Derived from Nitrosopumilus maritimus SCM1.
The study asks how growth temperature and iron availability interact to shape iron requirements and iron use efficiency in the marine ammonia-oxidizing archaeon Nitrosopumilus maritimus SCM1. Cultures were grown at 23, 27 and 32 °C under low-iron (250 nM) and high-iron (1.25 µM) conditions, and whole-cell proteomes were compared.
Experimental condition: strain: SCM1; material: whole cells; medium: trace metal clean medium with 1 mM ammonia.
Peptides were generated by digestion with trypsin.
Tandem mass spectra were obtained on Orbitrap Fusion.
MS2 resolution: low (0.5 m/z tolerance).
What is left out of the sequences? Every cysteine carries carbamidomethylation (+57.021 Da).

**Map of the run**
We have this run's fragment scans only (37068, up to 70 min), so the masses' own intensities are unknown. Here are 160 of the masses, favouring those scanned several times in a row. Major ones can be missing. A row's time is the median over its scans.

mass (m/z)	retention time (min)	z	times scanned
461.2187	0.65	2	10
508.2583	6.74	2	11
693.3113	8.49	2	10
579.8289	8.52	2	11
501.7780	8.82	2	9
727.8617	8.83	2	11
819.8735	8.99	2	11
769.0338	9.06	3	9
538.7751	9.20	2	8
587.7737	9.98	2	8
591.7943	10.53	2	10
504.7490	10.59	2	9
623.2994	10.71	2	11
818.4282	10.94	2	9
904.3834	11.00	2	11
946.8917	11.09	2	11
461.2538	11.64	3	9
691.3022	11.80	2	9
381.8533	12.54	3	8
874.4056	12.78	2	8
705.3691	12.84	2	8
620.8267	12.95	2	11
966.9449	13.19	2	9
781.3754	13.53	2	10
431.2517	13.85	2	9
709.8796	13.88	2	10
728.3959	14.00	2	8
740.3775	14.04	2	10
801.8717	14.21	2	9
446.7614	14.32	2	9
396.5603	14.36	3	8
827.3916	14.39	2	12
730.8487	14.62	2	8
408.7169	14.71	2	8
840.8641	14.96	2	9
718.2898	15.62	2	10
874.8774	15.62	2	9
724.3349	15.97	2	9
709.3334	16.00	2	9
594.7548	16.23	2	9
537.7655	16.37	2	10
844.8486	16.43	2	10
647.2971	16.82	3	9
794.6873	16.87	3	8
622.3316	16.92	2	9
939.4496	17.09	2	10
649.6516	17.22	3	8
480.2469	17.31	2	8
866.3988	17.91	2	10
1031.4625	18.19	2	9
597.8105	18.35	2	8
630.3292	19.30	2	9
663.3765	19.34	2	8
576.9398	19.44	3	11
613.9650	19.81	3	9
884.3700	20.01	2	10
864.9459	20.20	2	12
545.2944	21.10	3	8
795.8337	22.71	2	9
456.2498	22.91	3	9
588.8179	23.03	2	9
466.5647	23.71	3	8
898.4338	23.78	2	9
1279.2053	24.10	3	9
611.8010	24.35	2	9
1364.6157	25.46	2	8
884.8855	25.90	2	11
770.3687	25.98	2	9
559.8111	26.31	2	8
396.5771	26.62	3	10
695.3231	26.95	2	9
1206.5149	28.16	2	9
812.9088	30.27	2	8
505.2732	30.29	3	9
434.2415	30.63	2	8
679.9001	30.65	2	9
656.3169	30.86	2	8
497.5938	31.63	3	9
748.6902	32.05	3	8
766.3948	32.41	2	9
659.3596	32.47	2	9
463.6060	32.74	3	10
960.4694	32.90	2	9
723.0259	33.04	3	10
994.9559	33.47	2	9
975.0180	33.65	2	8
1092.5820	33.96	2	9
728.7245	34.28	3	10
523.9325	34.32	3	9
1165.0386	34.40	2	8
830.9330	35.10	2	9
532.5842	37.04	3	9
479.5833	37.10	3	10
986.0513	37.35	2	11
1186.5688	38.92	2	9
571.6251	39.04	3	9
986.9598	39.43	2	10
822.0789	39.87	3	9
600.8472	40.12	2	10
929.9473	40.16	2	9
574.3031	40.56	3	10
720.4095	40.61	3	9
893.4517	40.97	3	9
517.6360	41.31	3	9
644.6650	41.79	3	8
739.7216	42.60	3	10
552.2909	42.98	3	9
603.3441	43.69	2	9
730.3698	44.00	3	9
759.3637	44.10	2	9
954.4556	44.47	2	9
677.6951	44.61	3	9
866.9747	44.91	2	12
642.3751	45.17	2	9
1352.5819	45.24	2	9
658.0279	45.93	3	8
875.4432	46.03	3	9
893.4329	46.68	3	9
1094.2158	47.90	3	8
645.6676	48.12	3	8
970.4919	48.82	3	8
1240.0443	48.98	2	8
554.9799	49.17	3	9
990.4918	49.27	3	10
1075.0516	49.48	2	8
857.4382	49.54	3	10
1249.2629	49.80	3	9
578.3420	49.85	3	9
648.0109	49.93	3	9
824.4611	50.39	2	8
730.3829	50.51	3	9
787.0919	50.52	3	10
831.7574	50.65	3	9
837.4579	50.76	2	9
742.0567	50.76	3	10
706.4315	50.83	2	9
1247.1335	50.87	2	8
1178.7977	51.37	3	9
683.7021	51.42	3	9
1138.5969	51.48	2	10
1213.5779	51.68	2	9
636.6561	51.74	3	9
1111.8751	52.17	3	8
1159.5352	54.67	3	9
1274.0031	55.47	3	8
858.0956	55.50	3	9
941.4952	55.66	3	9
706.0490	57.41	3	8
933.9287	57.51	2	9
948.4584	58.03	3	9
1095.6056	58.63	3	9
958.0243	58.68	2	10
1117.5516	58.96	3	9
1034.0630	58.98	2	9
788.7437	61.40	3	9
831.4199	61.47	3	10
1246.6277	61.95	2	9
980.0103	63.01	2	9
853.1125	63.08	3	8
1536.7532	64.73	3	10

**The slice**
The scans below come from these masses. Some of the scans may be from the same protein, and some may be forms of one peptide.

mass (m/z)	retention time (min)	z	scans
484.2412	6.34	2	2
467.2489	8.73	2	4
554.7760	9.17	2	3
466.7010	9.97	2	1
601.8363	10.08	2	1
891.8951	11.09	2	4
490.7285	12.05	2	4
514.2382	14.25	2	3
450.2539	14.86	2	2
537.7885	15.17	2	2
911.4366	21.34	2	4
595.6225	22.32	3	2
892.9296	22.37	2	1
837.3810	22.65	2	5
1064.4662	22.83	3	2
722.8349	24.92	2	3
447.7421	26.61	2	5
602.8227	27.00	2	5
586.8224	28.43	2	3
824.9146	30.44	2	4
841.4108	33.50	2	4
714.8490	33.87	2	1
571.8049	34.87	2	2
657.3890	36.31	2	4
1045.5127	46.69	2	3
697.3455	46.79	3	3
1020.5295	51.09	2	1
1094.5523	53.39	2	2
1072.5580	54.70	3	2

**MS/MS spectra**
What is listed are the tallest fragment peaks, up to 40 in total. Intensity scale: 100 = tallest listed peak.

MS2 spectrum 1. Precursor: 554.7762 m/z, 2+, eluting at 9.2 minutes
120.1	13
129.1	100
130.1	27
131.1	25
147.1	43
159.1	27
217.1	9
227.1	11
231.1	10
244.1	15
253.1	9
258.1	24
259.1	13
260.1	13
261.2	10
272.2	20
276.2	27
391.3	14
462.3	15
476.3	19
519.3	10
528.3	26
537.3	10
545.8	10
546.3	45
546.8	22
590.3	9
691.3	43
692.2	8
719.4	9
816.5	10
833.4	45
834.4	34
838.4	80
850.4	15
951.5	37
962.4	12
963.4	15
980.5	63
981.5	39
Rank 1: KFNEQWEK, 99%
Protein: Uncharacterized protein (Nmar_1590, A9A608)
Ions assigned: 147.1 -> y1 | 462.3 -> y3 | 590.3 -> y4 | 719.4 -> y5 | 833.4 -> y6 | 980.5 -> y7 | 519.3 -> b4 | 260.1 -> b4 2+ | 962.4 -> b7 | 129.1 -> y1-H2O | 258.1 -> b2-H2O or y2-H2O | 276.2 -> y2 or b2 | 816.5 -> b6-NH3 or y6-NH3 | 545.8 -> parent-H2O 2+ | 120.1 -> immonium F | 159.1 -> immonium W | 981.5 -> y7 iso1

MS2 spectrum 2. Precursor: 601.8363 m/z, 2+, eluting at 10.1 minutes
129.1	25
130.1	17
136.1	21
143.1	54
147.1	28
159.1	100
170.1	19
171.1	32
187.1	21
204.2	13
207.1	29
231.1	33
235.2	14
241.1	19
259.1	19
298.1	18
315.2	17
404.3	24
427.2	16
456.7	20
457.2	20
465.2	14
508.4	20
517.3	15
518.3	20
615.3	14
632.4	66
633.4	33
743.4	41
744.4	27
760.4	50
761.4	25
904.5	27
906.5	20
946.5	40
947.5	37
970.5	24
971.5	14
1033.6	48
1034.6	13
Rank 1: AVESDAELLKK, 50%
Protein: Uncharacterized protein (Nmar_1590, A9A608), if the peptide is right
Ions assigned: 147.1 -> y1 | 171.1 -> b2 | 129.1 -> y1-H2O | 143.1 -> a2

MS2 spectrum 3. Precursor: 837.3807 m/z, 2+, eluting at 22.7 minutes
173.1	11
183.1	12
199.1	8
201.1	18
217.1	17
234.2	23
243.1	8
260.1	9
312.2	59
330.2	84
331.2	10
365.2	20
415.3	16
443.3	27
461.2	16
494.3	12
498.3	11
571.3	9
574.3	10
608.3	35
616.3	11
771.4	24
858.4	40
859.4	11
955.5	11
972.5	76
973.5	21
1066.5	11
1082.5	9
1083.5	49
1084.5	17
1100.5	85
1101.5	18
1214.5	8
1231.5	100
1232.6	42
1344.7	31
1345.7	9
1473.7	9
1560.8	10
Rank 1: ISELMQNSYNEMSK, 99%
Protein: Copper amine oxidase-like protein (Nmar_0471, A9A181)
Ions assigned: 234.2 -> y2 | 365.2 -> y3 | 494.3 -> y4 | 608.3 -> y5 | 771.4 -> y6 | 858.4 -> y7 | 972.5 -> y8 | 1100.5 -> y9 | 1231.5 -> y10 | 616.3 -> y10 2+ | 1344.7 -> y11 | 1473.7 -> y12 | 1560.8 -> y13 | 201.1 -> b2 | 330.2 -> b3 | 443.3 -> b4 | 574.3 -> b5 | 1066.5 -> b9 | 217.1 -> y2-NH3 | 955.5 -> y8-NH3 | 1082.5 -> y9-H2O | 1214.5 -> y10-NH3 | 183.1 -> b2-H2O | 312.2 -> b3-H2O | 173.1 -> a2 | 415.3 -> a4 | 859.4 -> y7 iso1 | 973.5 -> y8 iso1 | 1101.5 -> y9 iso1 | 1232.6 -> y10 iso1 | 1345.7 -> y11 iso1

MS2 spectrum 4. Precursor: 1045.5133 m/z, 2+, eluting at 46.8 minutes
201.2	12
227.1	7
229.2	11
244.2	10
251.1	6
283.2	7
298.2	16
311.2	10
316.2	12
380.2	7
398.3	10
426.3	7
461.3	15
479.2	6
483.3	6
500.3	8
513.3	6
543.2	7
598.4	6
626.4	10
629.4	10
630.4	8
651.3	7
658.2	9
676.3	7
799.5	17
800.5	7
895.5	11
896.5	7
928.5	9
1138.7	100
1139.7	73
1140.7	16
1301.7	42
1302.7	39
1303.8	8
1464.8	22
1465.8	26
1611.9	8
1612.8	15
Rank 1: DISYFYYPLEGIEQQPK, 99%
Protein: UDP-glucose/GDP-mannose dehydrogenase (Nmar_0094, A9A133)
Ions assigned: 244.2 -> y2 | 500.3 -> y4 | 629.4 -> y5 | 799.5 -> y7 | 928.5 -> y8 | 1138.7 -> y10 | 1301.7 -> y11 | 651.3 -> y11 2+ | 1464.8 -> y12 | 1611.9 -> y13 | 229.2 -> b2 | 316.2 -> b3 | 479.2 -> b4 | 626.4 -> b5 | 227.1 -> y2-NH3 | 483.3 -> y4-NH3 | 298.2 -> b3-H2O | 461.3 -> b4-H2O | 201.2 -> a2 | 598.4 -> a5 | 800.5 -> y7 iso1 | 1139.7 -> y10 iso1 | 1302.7 -> y11 iso1

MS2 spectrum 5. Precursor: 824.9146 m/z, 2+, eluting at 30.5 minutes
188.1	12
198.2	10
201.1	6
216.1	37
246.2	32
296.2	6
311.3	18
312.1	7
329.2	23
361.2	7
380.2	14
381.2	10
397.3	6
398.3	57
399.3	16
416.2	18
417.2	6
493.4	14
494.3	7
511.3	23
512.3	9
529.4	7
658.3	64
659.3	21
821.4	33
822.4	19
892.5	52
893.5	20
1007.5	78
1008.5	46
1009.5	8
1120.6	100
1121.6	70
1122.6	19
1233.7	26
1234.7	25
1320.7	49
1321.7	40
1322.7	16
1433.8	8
Rank 1: NTLSIIDAYPAEDAR, 99%
Protein: Copper amine oxidase-like protein (Nmar_0471, A9A181)
Ions assigned: 246.2 -> y2 | 361.2 -> y3 | 658.3 -> y6 | 821.4 -> y7 | 892.5 -> y8 | 1007.5 -> y9 | 1120.6 -> y10 | 1233.7 -> y11 | 1320.7 -> y12 | 1433.8 -> y13 | 216.1 -> b2 | 329.2 -> b3 | 416.2 -> b4 | 529.4 -> b5 | 198.2 -> b2-H2O | 311.3 -> b3-H2O | 398.3 -> b4-H2O | 511.3 -> b5-H2O | 188.1 -> a2 | 417.2 -> b4 iso1 | 659.3 -> y6 iso1 | 822.4 -> y7 iso1 | 893.5 -> y8 iso1 | 1008.5 -> y9 iso1 | 1121.6 -> y10 iso1 | 1234.7 -> y11 iso1 | 1321.7 -> y12 iso1

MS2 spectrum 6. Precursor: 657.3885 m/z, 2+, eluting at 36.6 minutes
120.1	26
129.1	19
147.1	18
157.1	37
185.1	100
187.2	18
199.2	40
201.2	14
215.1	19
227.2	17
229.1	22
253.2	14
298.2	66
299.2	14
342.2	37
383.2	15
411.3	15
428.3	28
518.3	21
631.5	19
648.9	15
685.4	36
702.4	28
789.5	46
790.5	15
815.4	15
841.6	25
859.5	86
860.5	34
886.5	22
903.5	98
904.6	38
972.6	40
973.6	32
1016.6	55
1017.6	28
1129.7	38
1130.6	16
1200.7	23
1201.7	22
Rank 1: IDIIGTDALVGVK, 90%
Protein: Peptidylprolyl isomerase (Nmar_1253, A9A1H0)
Ions assigned: 147.1 -> y1 | 859.5 -> y9 | 972.6 -> y10 | 1200.7 -> y12 | 229.1 -> b2 | 342.2 -> b3 | 129.1 -> y1-H2O | 841.6 -> y9-H2O | 201.2 -> a2 | 860.5 -> y9 iso1 | 973.6 -> y10 iso1 | 1201.7 -> y12 iso1

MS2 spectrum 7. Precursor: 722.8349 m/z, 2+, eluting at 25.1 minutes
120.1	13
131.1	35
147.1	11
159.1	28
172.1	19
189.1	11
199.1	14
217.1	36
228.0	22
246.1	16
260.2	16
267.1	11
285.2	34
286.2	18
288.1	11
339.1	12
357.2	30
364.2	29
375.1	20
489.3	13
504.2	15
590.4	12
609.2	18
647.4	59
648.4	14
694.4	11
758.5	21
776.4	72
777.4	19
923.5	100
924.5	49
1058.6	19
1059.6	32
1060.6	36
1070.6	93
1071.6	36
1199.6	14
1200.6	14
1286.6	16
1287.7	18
Rank 1: SASEFFEGTNDIK, 99%
Protein: Copper amine oxidase-like protein (Nmar_0471, A9A181)
Ions assigned: 147.1 -> y1 | 260.2 -> y2 | 489.3 -> y4 | 590.4 -> y5 | 647.4 -> y6 | 776.4 -> y7 | 923.5 -> y8 | 1070.6 -> y9 | 1199.6 -> y10 | 1286.6 -> y11 | 159.1 -> b2 | 246.1 -> b3 | 375.1 -> b4 | 758.5 -> y7-H2O | 228.0 -> b3-H2O | 504.2 -> b5-H2O | 131.1 -> a2 | 357.2 -> b4-H2O or y3-H2O | 120.1 -> immonium F | 648.4 -> y6 iso1 | 777.4 -> y7 iso1 | 924.5 -> y8 iso1 | 1071.6 -> y9 iso1

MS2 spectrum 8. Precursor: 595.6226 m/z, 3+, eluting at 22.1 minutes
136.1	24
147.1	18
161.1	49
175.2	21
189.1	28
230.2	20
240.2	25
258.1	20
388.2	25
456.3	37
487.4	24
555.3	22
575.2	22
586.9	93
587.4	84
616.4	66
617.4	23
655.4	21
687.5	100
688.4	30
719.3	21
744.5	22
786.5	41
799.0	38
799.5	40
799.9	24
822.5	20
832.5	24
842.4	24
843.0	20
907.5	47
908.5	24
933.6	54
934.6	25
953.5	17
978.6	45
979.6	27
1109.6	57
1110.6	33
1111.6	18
Rank 1: TSGDDSIMAYQEAIKR, 99%
Protein: Uncharacterized protein (Nmar_1590, A9A608)
Ions assigned: 175.2 -> y1 | 487.4 -> y4 | 616.4 -> y5 | 744.5 -> y6 | 907.5 -> y7 | 978.6 -> y8 | 1109.6 -> y9 | 555.3 -> y9 2+ | 655.4 -> y11 2+ | 799.0 -> y14 2+ | 842.4 -> y15 2+ | 189.1 -> b2 | 161.1 -> a2 | 136.1 -> immonium Y | 617.4 -> y5 iso1 | 908.5 -> y7 iso1 | 979.6 -> y8 iso1 | 1110.6 -> y9 iso1

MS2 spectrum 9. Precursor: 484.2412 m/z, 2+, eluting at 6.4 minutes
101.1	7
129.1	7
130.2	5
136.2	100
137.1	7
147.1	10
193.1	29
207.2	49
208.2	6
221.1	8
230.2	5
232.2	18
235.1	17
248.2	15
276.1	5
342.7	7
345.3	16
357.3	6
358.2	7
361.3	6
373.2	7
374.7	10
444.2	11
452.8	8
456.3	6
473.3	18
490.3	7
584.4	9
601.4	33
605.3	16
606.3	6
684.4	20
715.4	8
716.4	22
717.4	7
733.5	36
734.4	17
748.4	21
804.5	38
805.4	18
Rank 1: YAQDEITK, 99%
Protein: UDP-glucose/GDP-mannose dehydrogenase (Nmar_0094, A9A133)
Ions assigned: 147.1 -> y1 | 248.2 -> y2 | 361.3 -> y3 | 490.3 -> y4 | 605.3 -> y5 | 733.5 -> y6 | 804.5 -> y7 | 235.1 -> b2 | 129.1 -> y1-H2O | 230.2 -> y2-H2O | 473.3 -> y4-NH3 | 715.4 -> y6-H2O | 716.4 -> y6-NH3 | 358.2 -> y6-H2O 2+ | 345.3 -> b3-H2O | 207.2 -> a2 | 606.3 -> y5 iso1 | 717.4 -> y6-NH3 iso1 | 734.4 -> y6 iso1 | 805.4 -> y7 iso1

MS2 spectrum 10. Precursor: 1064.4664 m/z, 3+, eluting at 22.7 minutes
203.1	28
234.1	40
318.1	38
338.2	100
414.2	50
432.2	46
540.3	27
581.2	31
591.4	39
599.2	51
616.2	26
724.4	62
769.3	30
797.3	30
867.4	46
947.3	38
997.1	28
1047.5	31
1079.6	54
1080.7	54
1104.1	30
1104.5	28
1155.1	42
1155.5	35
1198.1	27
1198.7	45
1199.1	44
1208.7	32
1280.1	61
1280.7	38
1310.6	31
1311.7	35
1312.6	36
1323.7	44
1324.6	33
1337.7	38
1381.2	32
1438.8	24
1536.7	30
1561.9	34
Rank 1: SDDGGSDYSTTNVQVENVDEPDYLKNDSK, 99%
Protein: Copper amine oxidase-like protein (Nmar_0471, A9A181)
Ions assigned: 234.1 -> y2 | 591.4 -> y5 | 867.4 -> y7 | 1079.6 -> y9 | 540.3 -> y9 2+ | 1208.7 -> y10 | 1323.7 -> y11 | 1536.7 -> y13 | 947.3 -> y16 2+ | 1104.1 -> y19 2+ | 1198.1 -> y21 2+ | 1280.1 -> y22 2+ | 203.1 -> b2 | 318.1 -> b3 | 432.2 -> b5 | 797.3 -> b8 | 414.2 -> b5-H2O | 616.2 -> b7-H2O | 1324.6 -> y11 iso1

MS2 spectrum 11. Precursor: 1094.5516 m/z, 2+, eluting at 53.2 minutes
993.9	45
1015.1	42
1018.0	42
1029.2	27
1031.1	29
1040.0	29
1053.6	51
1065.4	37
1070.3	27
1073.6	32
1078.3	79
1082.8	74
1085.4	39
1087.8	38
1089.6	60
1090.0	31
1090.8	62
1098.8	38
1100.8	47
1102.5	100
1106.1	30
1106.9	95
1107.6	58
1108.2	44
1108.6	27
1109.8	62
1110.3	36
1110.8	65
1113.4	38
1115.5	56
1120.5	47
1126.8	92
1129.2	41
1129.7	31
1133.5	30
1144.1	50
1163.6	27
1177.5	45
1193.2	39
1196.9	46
Rank 1: SLGSSFEGANTLMYLINGSVK, 60%
Protein: UDP-glucose/GDP-mannose dehydrogenase (Nmar_0094, A9A133), if the peptide is right
Ions assigned: nothing assigned

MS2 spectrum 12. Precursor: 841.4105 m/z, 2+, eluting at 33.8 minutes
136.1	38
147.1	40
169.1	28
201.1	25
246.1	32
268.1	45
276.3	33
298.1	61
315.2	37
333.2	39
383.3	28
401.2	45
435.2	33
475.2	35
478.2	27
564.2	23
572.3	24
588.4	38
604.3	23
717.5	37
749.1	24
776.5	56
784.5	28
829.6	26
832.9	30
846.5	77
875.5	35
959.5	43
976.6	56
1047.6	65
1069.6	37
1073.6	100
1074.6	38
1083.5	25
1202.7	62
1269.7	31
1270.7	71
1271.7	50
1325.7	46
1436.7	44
Rank 1: MNSFENLEEINTIK, 99%
Protein: Copper amine oxidase-like protein (Nmar_0471, A9A181)
Ions assigned: 147.1 -> y1 | 475.2 -> y4 | 588.4 -> y5 | 717.5 -> y6 | 846.5 -> y7 | 959.5 -> y8 | 1073.6 -> y9 | 1202.7 -> y10 | 1436.7 -> y12 | 246.1 -> b2 | 333.2 -> b3 | 315.2 -> b3-H2O | 1074.6 -> y9 iso1

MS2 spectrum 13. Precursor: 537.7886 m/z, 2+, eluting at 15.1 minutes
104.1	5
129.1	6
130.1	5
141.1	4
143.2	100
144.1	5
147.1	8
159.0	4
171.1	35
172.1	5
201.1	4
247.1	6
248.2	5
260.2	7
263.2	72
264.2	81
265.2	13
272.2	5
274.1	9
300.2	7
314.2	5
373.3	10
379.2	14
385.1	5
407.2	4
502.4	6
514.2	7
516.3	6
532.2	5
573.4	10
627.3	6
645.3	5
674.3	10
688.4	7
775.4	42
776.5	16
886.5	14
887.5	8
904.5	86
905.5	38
Rank 1: AVESDAELLK, 99%
Protein: Uncharacterized protein (Nmar_1590, A9A608)
Ions assigned: 147.1 -> y1 | 260.2 -> y2 | 373.3 -> y3 | 573.4 -> y5 | 688.4 -> y6 | 775.4 -> y7 | 904.5 -> y8 | 171.1 -> b2 | 300.2 -> b3 | 129.1 -> y1-H2O | 379.2 -> y7-H2O 2+ | 886.5 -> y8-H2O | 143.2 -> a2 | 272.2 -> a3 | 674.3 -> a7 | 776.5 -> y7 iso1 | 905.5 -> y8 iso1

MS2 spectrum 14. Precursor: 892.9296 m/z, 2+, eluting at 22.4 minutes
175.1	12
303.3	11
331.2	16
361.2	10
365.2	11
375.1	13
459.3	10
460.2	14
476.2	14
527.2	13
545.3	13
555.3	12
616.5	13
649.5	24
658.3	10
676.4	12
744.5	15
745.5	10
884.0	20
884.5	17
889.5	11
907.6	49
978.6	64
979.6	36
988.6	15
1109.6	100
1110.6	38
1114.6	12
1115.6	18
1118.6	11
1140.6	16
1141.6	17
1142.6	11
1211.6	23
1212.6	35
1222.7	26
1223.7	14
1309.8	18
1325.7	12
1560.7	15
Same neutral mass as scan 8, at another charge and at about the same time. Recurring here: scan 8's y1, y5, y6, y7, y8, y9 and y9 2+.
Rank 1: TSGDDSIMAYQEAIKR, 99%
Protein: Uncharacterized protein (Nmar_1590, A9A608)
Ions assigned: 175.1 -> y1 | 303.3 -> y2 | 616.5 -> y5 | 744.5 -> y6 | 907.6 -> y7 | 978.6 -> y8 | 1109.6 -> y9 | 555.3 -> y9 2+ | 1222.7 -> y10 | 1309.8 -> y11 | 361.2 -> b4 | 476.2 -> b5 | 676.4 -> b7 | 889.5 -> y7-H2O | 545.3 -> b6-H2O | 658.3 -> b7-H2O | 884.0 -> parent-H2O 2+ | 979.6 -> y8 iso1 | 1110.6 -> y9 iso1 | 1223.7 -> y10 iso1

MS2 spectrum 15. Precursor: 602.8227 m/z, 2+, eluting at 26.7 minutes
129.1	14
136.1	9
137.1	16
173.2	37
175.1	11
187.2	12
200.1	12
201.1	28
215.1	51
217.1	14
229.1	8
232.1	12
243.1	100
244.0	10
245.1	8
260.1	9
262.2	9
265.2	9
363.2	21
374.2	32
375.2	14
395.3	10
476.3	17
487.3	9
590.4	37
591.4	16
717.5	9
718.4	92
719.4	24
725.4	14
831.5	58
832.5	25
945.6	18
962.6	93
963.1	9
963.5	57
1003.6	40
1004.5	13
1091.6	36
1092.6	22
Rank 1: IEMLQNLTSR, 99%
Protein: UDP-glucose/GDP-mannose dehydrogenase (Nmar_0094, A9A133)
Ions assigned: 175.1 -> y1 | 262.2 -> y2 | 363.2 -> y3 | 476.3 -> y4 | 590.4 -> y5 | 718.4 -> y6 | 831.5 -> y7 | 962.6 -> y8 | 1091.6 -> y9 | 243.1 -> b2 | 374.2 -> b3 | 487.3 -> b4 | 215.1 -> a2 | 591.4 -> y5 iso1 | 719.4 -> y6 iso1 | 832.5 -> y7 iso1 | 1092.6 -> y9 iso1

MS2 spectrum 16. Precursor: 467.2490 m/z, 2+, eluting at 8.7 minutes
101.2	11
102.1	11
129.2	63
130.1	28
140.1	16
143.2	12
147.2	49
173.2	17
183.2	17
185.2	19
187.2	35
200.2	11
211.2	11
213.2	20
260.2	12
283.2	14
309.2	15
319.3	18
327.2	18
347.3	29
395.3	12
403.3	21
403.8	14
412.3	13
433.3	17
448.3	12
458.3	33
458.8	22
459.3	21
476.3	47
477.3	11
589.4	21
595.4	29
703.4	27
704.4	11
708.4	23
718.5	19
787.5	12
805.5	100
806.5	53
Rank 1: ETNIESIK, 99%
Protein: Uncharacterized protein (Nmar_1590, A9A608)
Ions assigned: 147.2 -> y1 | 260.2 -> y2 | 347.3 -> y3 | 476.3 -> y4 | 589.4 -> y5 | 703.4 -> y6 | 787.5 -> b7 | 129.2 -> y1-H2O | 213.2 -> b2-H2O | 327.2 -> b3-H2O | 102.1 -> a1 | 458.3 -> parent-H2O 2+ | 477.3 -> y4 iso1 | 704.4 -> y6 iso1

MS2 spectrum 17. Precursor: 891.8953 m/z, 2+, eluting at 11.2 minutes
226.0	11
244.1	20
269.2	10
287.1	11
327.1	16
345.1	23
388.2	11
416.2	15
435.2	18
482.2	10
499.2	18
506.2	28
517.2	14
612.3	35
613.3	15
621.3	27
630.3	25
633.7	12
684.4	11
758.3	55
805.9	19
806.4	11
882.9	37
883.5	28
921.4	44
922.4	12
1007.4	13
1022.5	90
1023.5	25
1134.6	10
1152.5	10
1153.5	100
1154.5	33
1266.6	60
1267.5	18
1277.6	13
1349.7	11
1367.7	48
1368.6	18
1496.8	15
Rank 1: ATNETLMTYHDACQK, 99%
Protein: Uncharacterized protein (Nmar_1590, A9A608)
Ions assigned: 435.2 -> y3 | 506.2 -> y4 | 621.3 -> y5 | 758.3 -> y6 | 921.4 -> y7 | 1022.5 -> y8 | 1153.5 -> y9 | 1266.6 -> y10 | 633.7 -> y10 2+ | 1367.7 -> y11 | 684.4 -> y11 2+ | 1496.8 -> y12 | 805.9 -> y13 2+ | 287.1 -> b3 | 416.2 -> b4 | 517.2 -> b5 | 630.3 -> b6 | 1277.6 -> b11 | 269.2 -> b3-H2O | 499.2 -> b5-H2O | 612.3 -> b6-H2O | 1007.4 -> b9-H2O | 388.2 -> a4 | 1134.6 -> a10 | 882.9 -> parent-H2O 2+ | 922.4 -> y7 iso1 | 1023.5 -> y8 iso1 | 1154.5 -> y9 iso1 | 1267.5 -> y10 iso1 | 1368.6 -> y11 iso1

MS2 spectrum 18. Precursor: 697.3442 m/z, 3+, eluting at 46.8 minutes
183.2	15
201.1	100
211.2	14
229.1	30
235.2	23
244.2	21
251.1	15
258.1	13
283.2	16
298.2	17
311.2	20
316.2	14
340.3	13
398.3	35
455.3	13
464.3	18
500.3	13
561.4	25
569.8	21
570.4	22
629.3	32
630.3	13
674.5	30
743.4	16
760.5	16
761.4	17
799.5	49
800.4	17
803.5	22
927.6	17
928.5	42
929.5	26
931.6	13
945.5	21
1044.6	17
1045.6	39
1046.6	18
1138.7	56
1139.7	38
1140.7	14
Same neutral mass as scan 4, at another charge and at about the same time. Recurring here: that scan's b2, b3, y2, y4, y5, y7, y8 and y10.
Rank 1: DISYFYYPLEGIEQQPK, 99%
Protein: UDP-glucose/GDP-mannose dehydrogenase (Nmar_0094, A9A133)
Ions assigned: 244.2 -> y2 | 500.3 -> y4 | 629.3 -> y5 | 799.5 -> y7 | 928.5 -> y8 | 1138.7 -> y10 | 569.8 -> y10 2+ | 931.6 -> y15 2+ | 229.1 -> b2 | 316.2 -> b3 | 674.5 -> b11 2+ | 211.2 -> b2-H2O | 298.2 -> b3-H2O | 201.1 -> a2 | 761.4 -> a6 | 630.3 -> y5 iso1 | 800.4 -> y7 iso1 | 929.5 -> y8 iso1 | 1139.7 -> y10 iso1

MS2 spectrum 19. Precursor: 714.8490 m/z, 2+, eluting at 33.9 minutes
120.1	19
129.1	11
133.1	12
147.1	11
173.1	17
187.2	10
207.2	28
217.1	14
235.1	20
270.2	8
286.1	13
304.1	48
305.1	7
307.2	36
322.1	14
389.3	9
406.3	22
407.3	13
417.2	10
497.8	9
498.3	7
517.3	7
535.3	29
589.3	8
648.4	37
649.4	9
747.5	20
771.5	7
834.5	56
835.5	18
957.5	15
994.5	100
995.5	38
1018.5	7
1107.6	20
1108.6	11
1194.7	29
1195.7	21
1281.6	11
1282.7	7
Rank 1: FSSLCSVLEVCK, 99%
Protein: UDP-glucose/GDP-mannose dehydrogenase (Nmar_0094, A9A133)
Ions assigned: 147.1 -> y1 | 307.2 -> y2 | 406.3 -> y3 | 535.3 -> y4 | 648.4 -> y5 | 747.5 -> y6 | 834.5 -> y7 | 994.5 -> y8 | 497.8 -> y8 2+ | 1107.6 -> y9 | 1194.7 -> y10 | 1281.6 -> y11 | 235.1 -> b2 | 322.1 -> b3 | 129.1 -> y1-H2O | 389.3 -> y3-NH3 | 517.3 -> y4-H2O | 217.1 -> b2-H2O | 304.1 -> b3-H2O | 417.2 -> b4-H2O | 207.2 -> a2 | 649.4 -> y5 iso1 | 835.5 -> y7 iso1 | 995.5 -> y8 iso1 | 1108.6 -> y9 iso1 | 1195.7 -> y10 iso1

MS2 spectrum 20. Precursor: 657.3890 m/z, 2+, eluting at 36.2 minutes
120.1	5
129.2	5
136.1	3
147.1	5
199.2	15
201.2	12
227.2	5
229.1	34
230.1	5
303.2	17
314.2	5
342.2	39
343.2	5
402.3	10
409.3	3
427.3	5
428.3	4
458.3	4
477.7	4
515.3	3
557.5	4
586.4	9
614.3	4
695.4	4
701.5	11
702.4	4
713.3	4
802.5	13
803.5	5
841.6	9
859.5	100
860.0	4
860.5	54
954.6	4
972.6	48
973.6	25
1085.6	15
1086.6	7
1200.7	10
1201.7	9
Same precursor as scan 6 and at about the same time. The peaks in common include scan 6's b2, b3, y1, y9, y10 and y12.
Rank 1: IDIIGTDALVGVK, 99%
Protein: Peptidylprolyl isomerase (Nmar_1253, A9A1H0)
Ions assigned: 147.1 -> y1 | 303.2 -> y3 | 402.3 -> y4 | 515.3 -> y5 | 586.4 -> y6 | 701.5 -> y7 | 802.5 -> y8 | 859.5 -> y9 | 972.6 -> y10 | 1085.6 -> y11 | 1200.7 -> y12 | 229.1 -> b2 | 342.2 -> b3 | 129.2 -> y1-H2O | 841.6 -> y9-H2O | 954.6 -> y10-H2O | 201.2 -> a2 | 314.2 -> a3 | 427.3 -> a4 | 702.4 -> y7 iso1 | 803.5 -> y8 iso1 | 973.6 -> y10 iso1 | 1086.6 -> y11 iso1 | 1201.7 -> y12 iso1

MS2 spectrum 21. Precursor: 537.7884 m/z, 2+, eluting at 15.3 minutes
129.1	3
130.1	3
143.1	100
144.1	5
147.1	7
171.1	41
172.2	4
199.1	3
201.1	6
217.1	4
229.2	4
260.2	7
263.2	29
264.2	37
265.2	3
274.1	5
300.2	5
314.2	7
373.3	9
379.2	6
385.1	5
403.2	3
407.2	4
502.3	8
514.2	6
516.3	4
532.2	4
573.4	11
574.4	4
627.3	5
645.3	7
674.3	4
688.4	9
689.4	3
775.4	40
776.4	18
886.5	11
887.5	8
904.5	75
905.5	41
Same precursor as scan 13 and at about the same time. The peaks in common include scan 13's b3, y1, y2, y3, y5, y6, y7 and y8.
Rank 1: AVESDAELLK, 99%
Protein: Uncharacterized protein (Nmar_1590, A9A608)
Ions assigned: 147.1 -> y1 | 260.2 -> y2 | 373.3 -> y3 | 573.4 -> y5 | 688.4 -> y6 | 775.4 -> y7 | 904.5 -> y8 | 171.1 -> b2 | 300.2 -> b3 | 129.1 -> y1-H2O | 886.5 -> y8-H2O | 143.1 -> a2 | 674.3 -> a7 | 574.4 -> y5 iso1 | 689.4 -> y6 iso1 | 776.4 -> y7 iso1 | 905.5 -> y8 iso1

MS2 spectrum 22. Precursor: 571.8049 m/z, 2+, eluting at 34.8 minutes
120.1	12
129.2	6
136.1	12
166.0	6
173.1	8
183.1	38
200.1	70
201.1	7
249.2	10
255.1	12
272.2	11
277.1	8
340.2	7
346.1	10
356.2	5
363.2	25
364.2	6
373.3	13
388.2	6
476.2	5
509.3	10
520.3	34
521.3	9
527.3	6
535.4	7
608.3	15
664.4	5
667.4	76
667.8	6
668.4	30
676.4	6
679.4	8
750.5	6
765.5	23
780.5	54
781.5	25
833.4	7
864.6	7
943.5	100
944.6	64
Rank 1: AQYLFFTPR, 99%
Protein: UDP-glucose/GDP-mannose dehydrogenase (Nmar_0094, A9A133)
Ions assigned: 272.2 -> y2 | 373.3 -> y3 | 520.3 -> y4 | 667.4 -> y5 | 780.5 -> y6 | 943.5 -> y7 | 200.1 -> b2 | 363.2 -> b3 | 476.2 -> b4 | 255.1 -> y2-NH3 | 356.2 -> y3-NH3 | 527.3 -> y8-H2O 2+ | 183.1 -> b2-NH3 | 346.1 -> b3-NH3 | 120.1 -> immonium F | 136.1 -> immonium Y | 364.2 -> b3 iso1 | 521.3 -> y4 iso1 | 781.5 -> y6 iso1 | 944.6 -> y7 iso1

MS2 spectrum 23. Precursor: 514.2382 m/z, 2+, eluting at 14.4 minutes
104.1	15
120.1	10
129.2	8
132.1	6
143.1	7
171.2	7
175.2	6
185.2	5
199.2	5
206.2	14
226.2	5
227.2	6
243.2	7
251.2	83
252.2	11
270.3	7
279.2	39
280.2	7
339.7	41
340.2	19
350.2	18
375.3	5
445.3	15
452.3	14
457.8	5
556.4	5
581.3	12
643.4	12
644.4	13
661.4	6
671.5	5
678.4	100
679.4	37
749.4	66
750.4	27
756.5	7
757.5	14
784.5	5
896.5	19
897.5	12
Rank 1: MFAPEYNR, 99%
Protein: Copper amine oxidase-like protein (Nmar_0471, A9A181)
Ions assigned: 175.2 -> y1 | 452.3 -> y3 | 581.3 -> y4 | 678.4 -> y5 | 339.7 -> y5 2+ | 749.4 -> y6 | 375.3 -> y6 2+ | 896.5 -> y7 | 279.2 -> b2 | 350.2 -> b3 | 661.4 -> y5-NH3 | 251.2 -> a2 | 120.1 -> immonium F | 679.4 -> y5 iso1 | 750.4 -> y6 iso1 | 897.5 -> y7 iso1

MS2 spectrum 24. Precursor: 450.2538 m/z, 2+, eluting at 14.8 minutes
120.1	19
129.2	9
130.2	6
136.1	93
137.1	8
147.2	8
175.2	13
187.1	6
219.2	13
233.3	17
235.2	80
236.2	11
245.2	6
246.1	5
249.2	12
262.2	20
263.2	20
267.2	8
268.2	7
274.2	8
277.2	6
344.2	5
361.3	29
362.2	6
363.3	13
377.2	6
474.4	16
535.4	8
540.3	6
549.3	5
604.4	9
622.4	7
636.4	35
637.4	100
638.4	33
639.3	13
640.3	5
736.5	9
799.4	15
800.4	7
Rank 1: YVYIVSR, 99%
Protein: Copper amine oxidase-like protein (Nmar_0471, A9A181)
Ions assigned: 175.2 -> y1 | 262.2 -> y2 | 361.3 -> y3 | 474.4 -> y4 | 637.4 -> y5 | 736.5 -> y6 | 263.2 -> b2 | 344.2 -> y3-NH3 | 235.2 -> a2 | 362.2 -> y3 iso1

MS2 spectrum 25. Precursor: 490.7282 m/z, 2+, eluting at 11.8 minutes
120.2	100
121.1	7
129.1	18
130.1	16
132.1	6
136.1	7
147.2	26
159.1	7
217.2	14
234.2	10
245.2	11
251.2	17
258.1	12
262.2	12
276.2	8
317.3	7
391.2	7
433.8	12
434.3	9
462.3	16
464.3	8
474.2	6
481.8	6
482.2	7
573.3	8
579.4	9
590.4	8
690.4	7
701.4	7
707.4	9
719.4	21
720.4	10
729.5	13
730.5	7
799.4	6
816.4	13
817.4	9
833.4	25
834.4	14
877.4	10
Relative to scan 1, this peptide measures about 128.10 Da lighter. The peaks in common include that scan's y1, y3, y4, y5 and y6. Shifted by that mass: scan 1's b4 to 391.2 (b3 here), b7 to 834.4 (b6 here).
Rank 1: FNEQWEK, 99%
Protein: Uncharacterized protein (Nmar_1590, A9A608)
Ions assigned: 147.2 -> y1 | 276.2 -> y2 | 462.3 -> y3 | 590.4 -> y4 | 719.4 -> y5 | 833.4 -> y6 | 262.2 -> b2 | 391.2 -> b3 | 834.4 -> b6 | 129.1 -> y1-H2O | 258.1 -> y2-H2O | 573.3 -> y4-NH3 | 701.4 -> y5-H2O | 245.2 -> b2-NH3 | 234.2 -> a2 | 816.4 -> b6-H2O or y6-NH3 | 481.8 -> parent-H2O 2+ | 159.1 -> immonium W | 720.4 -> y5 iso1

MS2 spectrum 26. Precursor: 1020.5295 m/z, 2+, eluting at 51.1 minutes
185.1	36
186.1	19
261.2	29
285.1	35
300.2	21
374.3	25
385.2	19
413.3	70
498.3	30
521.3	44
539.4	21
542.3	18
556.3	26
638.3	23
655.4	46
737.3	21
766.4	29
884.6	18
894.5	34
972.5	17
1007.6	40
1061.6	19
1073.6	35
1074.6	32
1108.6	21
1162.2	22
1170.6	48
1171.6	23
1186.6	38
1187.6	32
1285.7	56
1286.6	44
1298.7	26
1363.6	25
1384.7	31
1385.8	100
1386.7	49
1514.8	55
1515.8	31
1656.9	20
Rank 1: IALDIESQYIQNMFLNK, 99%
Protein: Copper amine oxidase-like protein (Nmar_0471, A9A181)
Ions assigned: 261.2 -> y2 | 374.3 -> y3 | 521.3 -> y4 | 766.4 -> y6 | 894.5 -> y7 | 1007.6 -> y8 | 1170.6 -> y9 | 1298.7 -> y10 | 1385.8 -> y11 | 1514.8 -> y12 | 185.1 -> b2 | 413.3 -> b4 | 655.4 -> b6 | 385.2 -> a4 | 1171.6 -> y9 iso1 | 1386.7 -> y11 iso1 | 1515.8 -> y12 iso1

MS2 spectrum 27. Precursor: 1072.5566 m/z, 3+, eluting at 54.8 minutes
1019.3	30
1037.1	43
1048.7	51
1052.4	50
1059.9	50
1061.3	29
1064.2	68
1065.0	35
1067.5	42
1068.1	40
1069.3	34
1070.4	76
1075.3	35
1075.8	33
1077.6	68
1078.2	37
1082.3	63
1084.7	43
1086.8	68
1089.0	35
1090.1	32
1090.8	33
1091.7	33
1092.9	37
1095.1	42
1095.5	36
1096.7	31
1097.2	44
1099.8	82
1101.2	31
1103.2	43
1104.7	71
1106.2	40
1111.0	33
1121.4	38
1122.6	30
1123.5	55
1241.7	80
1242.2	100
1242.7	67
Rank 1: SSVVFTLPTGFGGNNENISLLEHVTGLEVGK, 60%
Protein: UDP-glucose/GDP-mannose dehydrogenase (Nmar_0094, A9A133), if the peptide is right
Ions assigned: 1241.7 -> y24 2+

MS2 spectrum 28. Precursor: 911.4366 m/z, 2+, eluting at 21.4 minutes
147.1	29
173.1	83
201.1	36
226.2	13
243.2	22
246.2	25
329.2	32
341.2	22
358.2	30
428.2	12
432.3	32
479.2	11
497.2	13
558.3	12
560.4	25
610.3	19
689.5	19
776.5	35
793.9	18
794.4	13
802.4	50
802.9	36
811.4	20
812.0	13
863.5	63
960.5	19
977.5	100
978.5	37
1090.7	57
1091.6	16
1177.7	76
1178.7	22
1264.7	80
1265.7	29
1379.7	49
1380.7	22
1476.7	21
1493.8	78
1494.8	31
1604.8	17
Rank 1: SIQNDSSLNSSEQWVK, 99%
Protein: Copper amine oxidase-like protein (Nmar_0471, A9A181)
Ions assigned: 147.1 -> y1 | 246.2 -> y2 | 432.3 -> y3 | 560.4 -> y4 | 689.5 -> y5 | 776.5 -> y6 | 863.5 -> y7 | 977.5 -> y8 | 1090.7 -> y9 | 1177.7 -> y10 | 1264.7 -> y11 | 1379.7 -> y12 | 1493.8 -> y13 | 811.4 -> y14 2+ | 201.1 -> b2 | 329.2 -> b3 | 558.3 -> b5 | 960.5 -> y8-NH3 | 1476.7 -> y13-NH3 | 1604.8 -> y14-NH3 | 802.4 -> y14-H2O 2+ | 173.1 -> a2 | 978.5 -> y8 iso1 | 1091.6 -> y9 iso1 | 1178.7 -> y10 iso1 | 1265.7 -> y11 iso1 | 1380.7 -> y12 iso1 | 1494.8 -> y13 iso1

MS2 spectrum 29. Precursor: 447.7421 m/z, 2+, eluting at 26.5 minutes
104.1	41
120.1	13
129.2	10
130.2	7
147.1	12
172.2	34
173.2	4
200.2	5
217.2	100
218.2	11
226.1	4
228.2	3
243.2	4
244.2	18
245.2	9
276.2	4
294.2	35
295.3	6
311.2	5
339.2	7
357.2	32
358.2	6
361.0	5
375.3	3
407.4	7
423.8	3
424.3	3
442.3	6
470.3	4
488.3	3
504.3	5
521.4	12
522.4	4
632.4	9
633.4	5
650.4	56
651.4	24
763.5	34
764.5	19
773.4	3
Rank 1: MIENIFK, 99%
Protein: Uncharacterized protein (Nmar_1590, A9A608)
Ions assigned: 147.1 -> y1 | 294.2 -> y2 | 407.4 -> y3 | 521.4 -> y4 | 650.4 -> y5 | 763.5 -> y6 | 245.2 -> b2 | 488.3 -> b4 | 129.2 -> y1-H2O | 276.2 -> y2-H2O | 504.3 -> y4-NH3 | 632.4 -> y5-H2O | 228.2 -> b2-NH3 | 470.3 -> b4-H2O | 217.2 -> a2 | 120.1 -> immonium F | 522.4 -> y4 iso1 | 651.4 -> y5 iso1 | 764.5 -> y6 iso1

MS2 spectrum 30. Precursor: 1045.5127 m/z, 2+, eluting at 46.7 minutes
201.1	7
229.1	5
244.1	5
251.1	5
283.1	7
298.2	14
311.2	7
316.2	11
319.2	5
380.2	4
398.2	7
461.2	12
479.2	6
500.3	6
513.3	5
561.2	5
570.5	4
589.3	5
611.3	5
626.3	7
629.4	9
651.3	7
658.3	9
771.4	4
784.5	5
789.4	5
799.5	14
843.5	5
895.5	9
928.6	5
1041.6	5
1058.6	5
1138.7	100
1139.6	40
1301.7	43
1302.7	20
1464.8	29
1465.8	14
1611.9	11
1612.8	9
Same neutral mass as scan 18, in a different charge state and at about the same time. Recurring here: that scan's b2, b3, y2, y4, y5, y7, y8 and y10.
Rank 1: DISYFYYPLEGIEQQPK, 99%
Protein: UDP-glucose/GDP-mannose dehydrogenase (Nmar_0094, A9A133)
Ions assigned: 244.1 -> y2 | 500.3 -> y4 | 629.4 -> y5 | 799.5 -> y7 | 928.6 -> y8 | 1041.6 -> y9 | 1138.7 -> y10 | 1301.7 -> y11 | 651.3 -> y11 2+ | 1464.8 -> y12 | 1611.9 -> y13 | 229.1 -> b2 | 316.2 -> b3 | 479.2 -> b4 | 626.3 -> b5 | 789.4 -> b6 | 611.3 -> y5-H2O | 298.2 -> b3-H2O | 461.2 -> b4-H2O | 771.4 -> b6-H2O | 201.1 -> a2 | 1139.6 -> y10 iso1 | 1302.7 -> y11 iso1 | 1465.8 -> y12 iso1 | 1612.8 -> y13 iso1

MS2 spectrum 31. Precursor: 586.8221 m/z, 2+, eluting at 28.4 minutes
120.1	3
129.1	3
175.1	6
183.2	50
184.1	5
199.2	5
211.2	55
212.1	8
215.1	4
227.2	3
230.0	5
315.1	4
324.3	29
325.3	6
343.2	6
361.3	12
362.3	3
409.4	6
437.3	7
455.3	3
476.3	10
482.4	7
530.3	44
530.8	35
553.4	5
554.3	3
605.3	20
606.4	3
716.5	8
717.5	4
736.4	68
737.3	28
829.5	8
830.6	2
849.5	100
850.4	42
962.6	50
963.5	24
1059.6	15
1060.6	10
Rank 1: LPIIMEDSVR, 99%
Protein: Copper amine oxidase-like protein (Nmar_0471, A9A181)
Ions assigned: 175.1 -> y1 | 361.3 -> y3 | 476.3 -> y4 | 605.3 -> y5 | 736.4 -> y6 | 849.5 -> y7 | 962.6 -> y8 | 1059.6 -> y9 | 530.3 -> y9 2+ | 211.2 -> b2 | 324.3 -> b3 | 437.3 -> b4 | 343.2 -> y3-H2O | 183.2 -> a2 | 409.4 -> a4 | 362.3 -> y3 iso1 | 606.4 -> y5 iso1 | 737.3 -> y6 iso1 | 850.4 -> y7 iso1 | 963.5 -> y8 iso1 | 1060.6 -> y9 iso1

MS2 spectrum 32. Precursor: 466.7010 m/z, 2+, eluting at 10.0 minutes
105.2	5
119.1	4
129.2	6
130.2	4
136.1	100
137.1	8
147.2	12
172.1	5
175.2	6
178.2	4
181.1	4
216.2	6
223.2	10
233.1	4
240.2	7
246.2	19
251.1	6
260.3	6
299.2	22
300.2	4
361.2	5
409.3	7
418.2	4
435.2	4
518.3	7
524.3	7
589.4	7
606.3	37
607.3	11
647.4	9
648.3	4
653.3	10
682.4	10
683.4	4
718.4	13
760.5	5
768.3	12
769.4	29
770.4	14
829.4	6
Rank 1: YYGMGDAR, 99%
Protein: Copper amine oxidase-like protein (Nmar_0471, A9A181)
Ions assigned: 175.2 -> y1 | 246.2 -> y2 | 361.2 -> y3 | 418.2 -> y4 | 606.3 -> y6 | 769.4 -> y7 | 589.4 -> y6-NH3 | 299.2 -> a2 | 607.3 -> y6 iso1 | 770.4 -> y7 iso1

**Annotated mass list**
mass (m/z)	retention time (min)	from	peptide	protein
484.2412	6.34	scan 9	YAQDEITK	UDP-glucose/GDP-mannose dehydrogenase (A9A133)
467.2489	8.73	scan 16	ETNIESIK	Uncharacterized protein (A9A608)
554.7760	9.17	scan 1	KFNEQWEK	Uncharacterized protein (A9A608)
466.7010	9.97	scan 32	YYGMGDAR	Copper amine oxidase-like protein (A9A181)
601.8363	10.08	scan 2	AVESDAELLKK (only a guess)	Uncharacterized protein (A9A608), if the peptide is right
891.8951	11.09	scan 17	ATNETLMTYHDACQK	Uncharacterized protein (A9A608)
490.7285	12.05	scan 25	FNEQWEK	Uncharacterized protein (A9A608)
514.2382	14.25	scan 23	MFAPEYNR	Copper amine oxidase-like protein (A9A181)
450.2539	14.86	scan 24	YVYIVSR	Copper amine oxidase-like protein (A9A181)
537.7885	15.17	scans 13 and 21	AVESDAELLK	Uncharacterized protein (A9A608)
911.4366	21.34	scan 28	SIQNDSSLNSSEQWVK	Copper amine oxidase-like protein (A9A181)
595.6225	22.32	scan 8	TSGDDSIMAYQEAIKR	Uncharacterized protein (A9A608)
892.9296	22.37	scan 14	TSGDDSIMAYQEAIKR	Uncharacterized protein (A9A608)
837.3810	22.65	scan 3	ISELMQNSYNEMSK	Copper amine oxidase-like protein (A9A181)
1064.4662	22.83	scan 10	SDDGGSDYSTTNVQVENVDEPDYLKNDSK	Copper amine oxidase-like protein (A9A181)
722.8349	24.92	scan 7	SASEFFEGTNDIK	Copper amine oxidase-like protein (A9A181)
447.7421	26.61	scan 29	MIENIFK	Uncharacterized protein (A9A608)
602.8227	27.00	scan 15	IEMLQNLTSR	UDP-glucose/GDP-mannose dehydrogenase (A9A133)
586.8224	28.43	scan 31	LPIIMEDSVR	Copper amine oxidase-like protein (A9A181)
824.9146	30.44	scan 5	NTLSIIDAYPAEDAR	Copper amine oxidase-like protein (A9A181)
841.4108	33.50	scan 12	MNSFENLEEINTIK	Copper amine oxidase-like protein (A9A181)
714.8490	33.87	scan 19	FSSLCSVLEVCK	UDP-glucose/GDP-mannose dehydrogenase (A9A133)
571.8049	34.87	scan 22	AQYLFFTPR	UDP-glucose/GDP-mannose dehydrogenase (A9A133)
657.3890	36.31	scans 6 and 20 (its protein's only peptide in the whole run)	IDIIGTDALVGVK	Peptidylprolyl isomerase (A9A1H0) (rests on one peptide)
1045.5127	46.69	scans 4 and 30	DISYFYYPLEGIEQQPK	UDP-glucose/GDP-mannose dehydrogenase (A9A133)
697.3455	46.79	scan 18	DISYFYYPLEGIEQQPK	UDP-glucose/GDP-mannose dehydrogenase (A9A133)
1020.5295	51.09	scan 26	IALDIESQYIQNMFLNK	Copper amine oxidase-like protein (A9A181)
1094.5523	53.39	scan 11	SLGSSFEGANTLMYLINGSVK (uncertain)	UDP-glucose/GDP-mannose dehydrogenase (A9A133), if the peptide is right
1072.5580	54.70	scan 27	SSVVFTLPTGFGGNNENISLLEHVTGLEVGK (uncertain)	UDP-glucose/GDP-mannose dehydrogenase (A9A133), if the peptide is right

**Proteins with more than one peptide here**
- Scans 1, 8, 13, 14, 16, 17, 21, 25 and 29: 7 peptides of Uncharacterized protein (Nmar_1590, A9A608). These scans cover residues 65-89, 113-135 and 139-154 of its 164 residues. Scan 2 may belong here too.
- Scans 3, 5, 7, 10, 12, 23, 24, 26, 28, 31 and 32: 11 peptides of Copper amine oxidase-like protein (Nmar_0471, A9A181). These scans cover residues 50-62, 118-168, 173-189, 270-279, 369-398, 644-651, 681-688 and 706-719 of its 741 residues.
- Scans 4, 9, 15, 18, 19, 22 and 30: 5 peptides of UDP-glucose/GDP-mannose dehydrogenase (Nmar_0094, A9A133). These scans cover residues 75-83, 141-157, 201-220 and 310-319 of its 379 residues. Scans 11 and 27 may belong here too.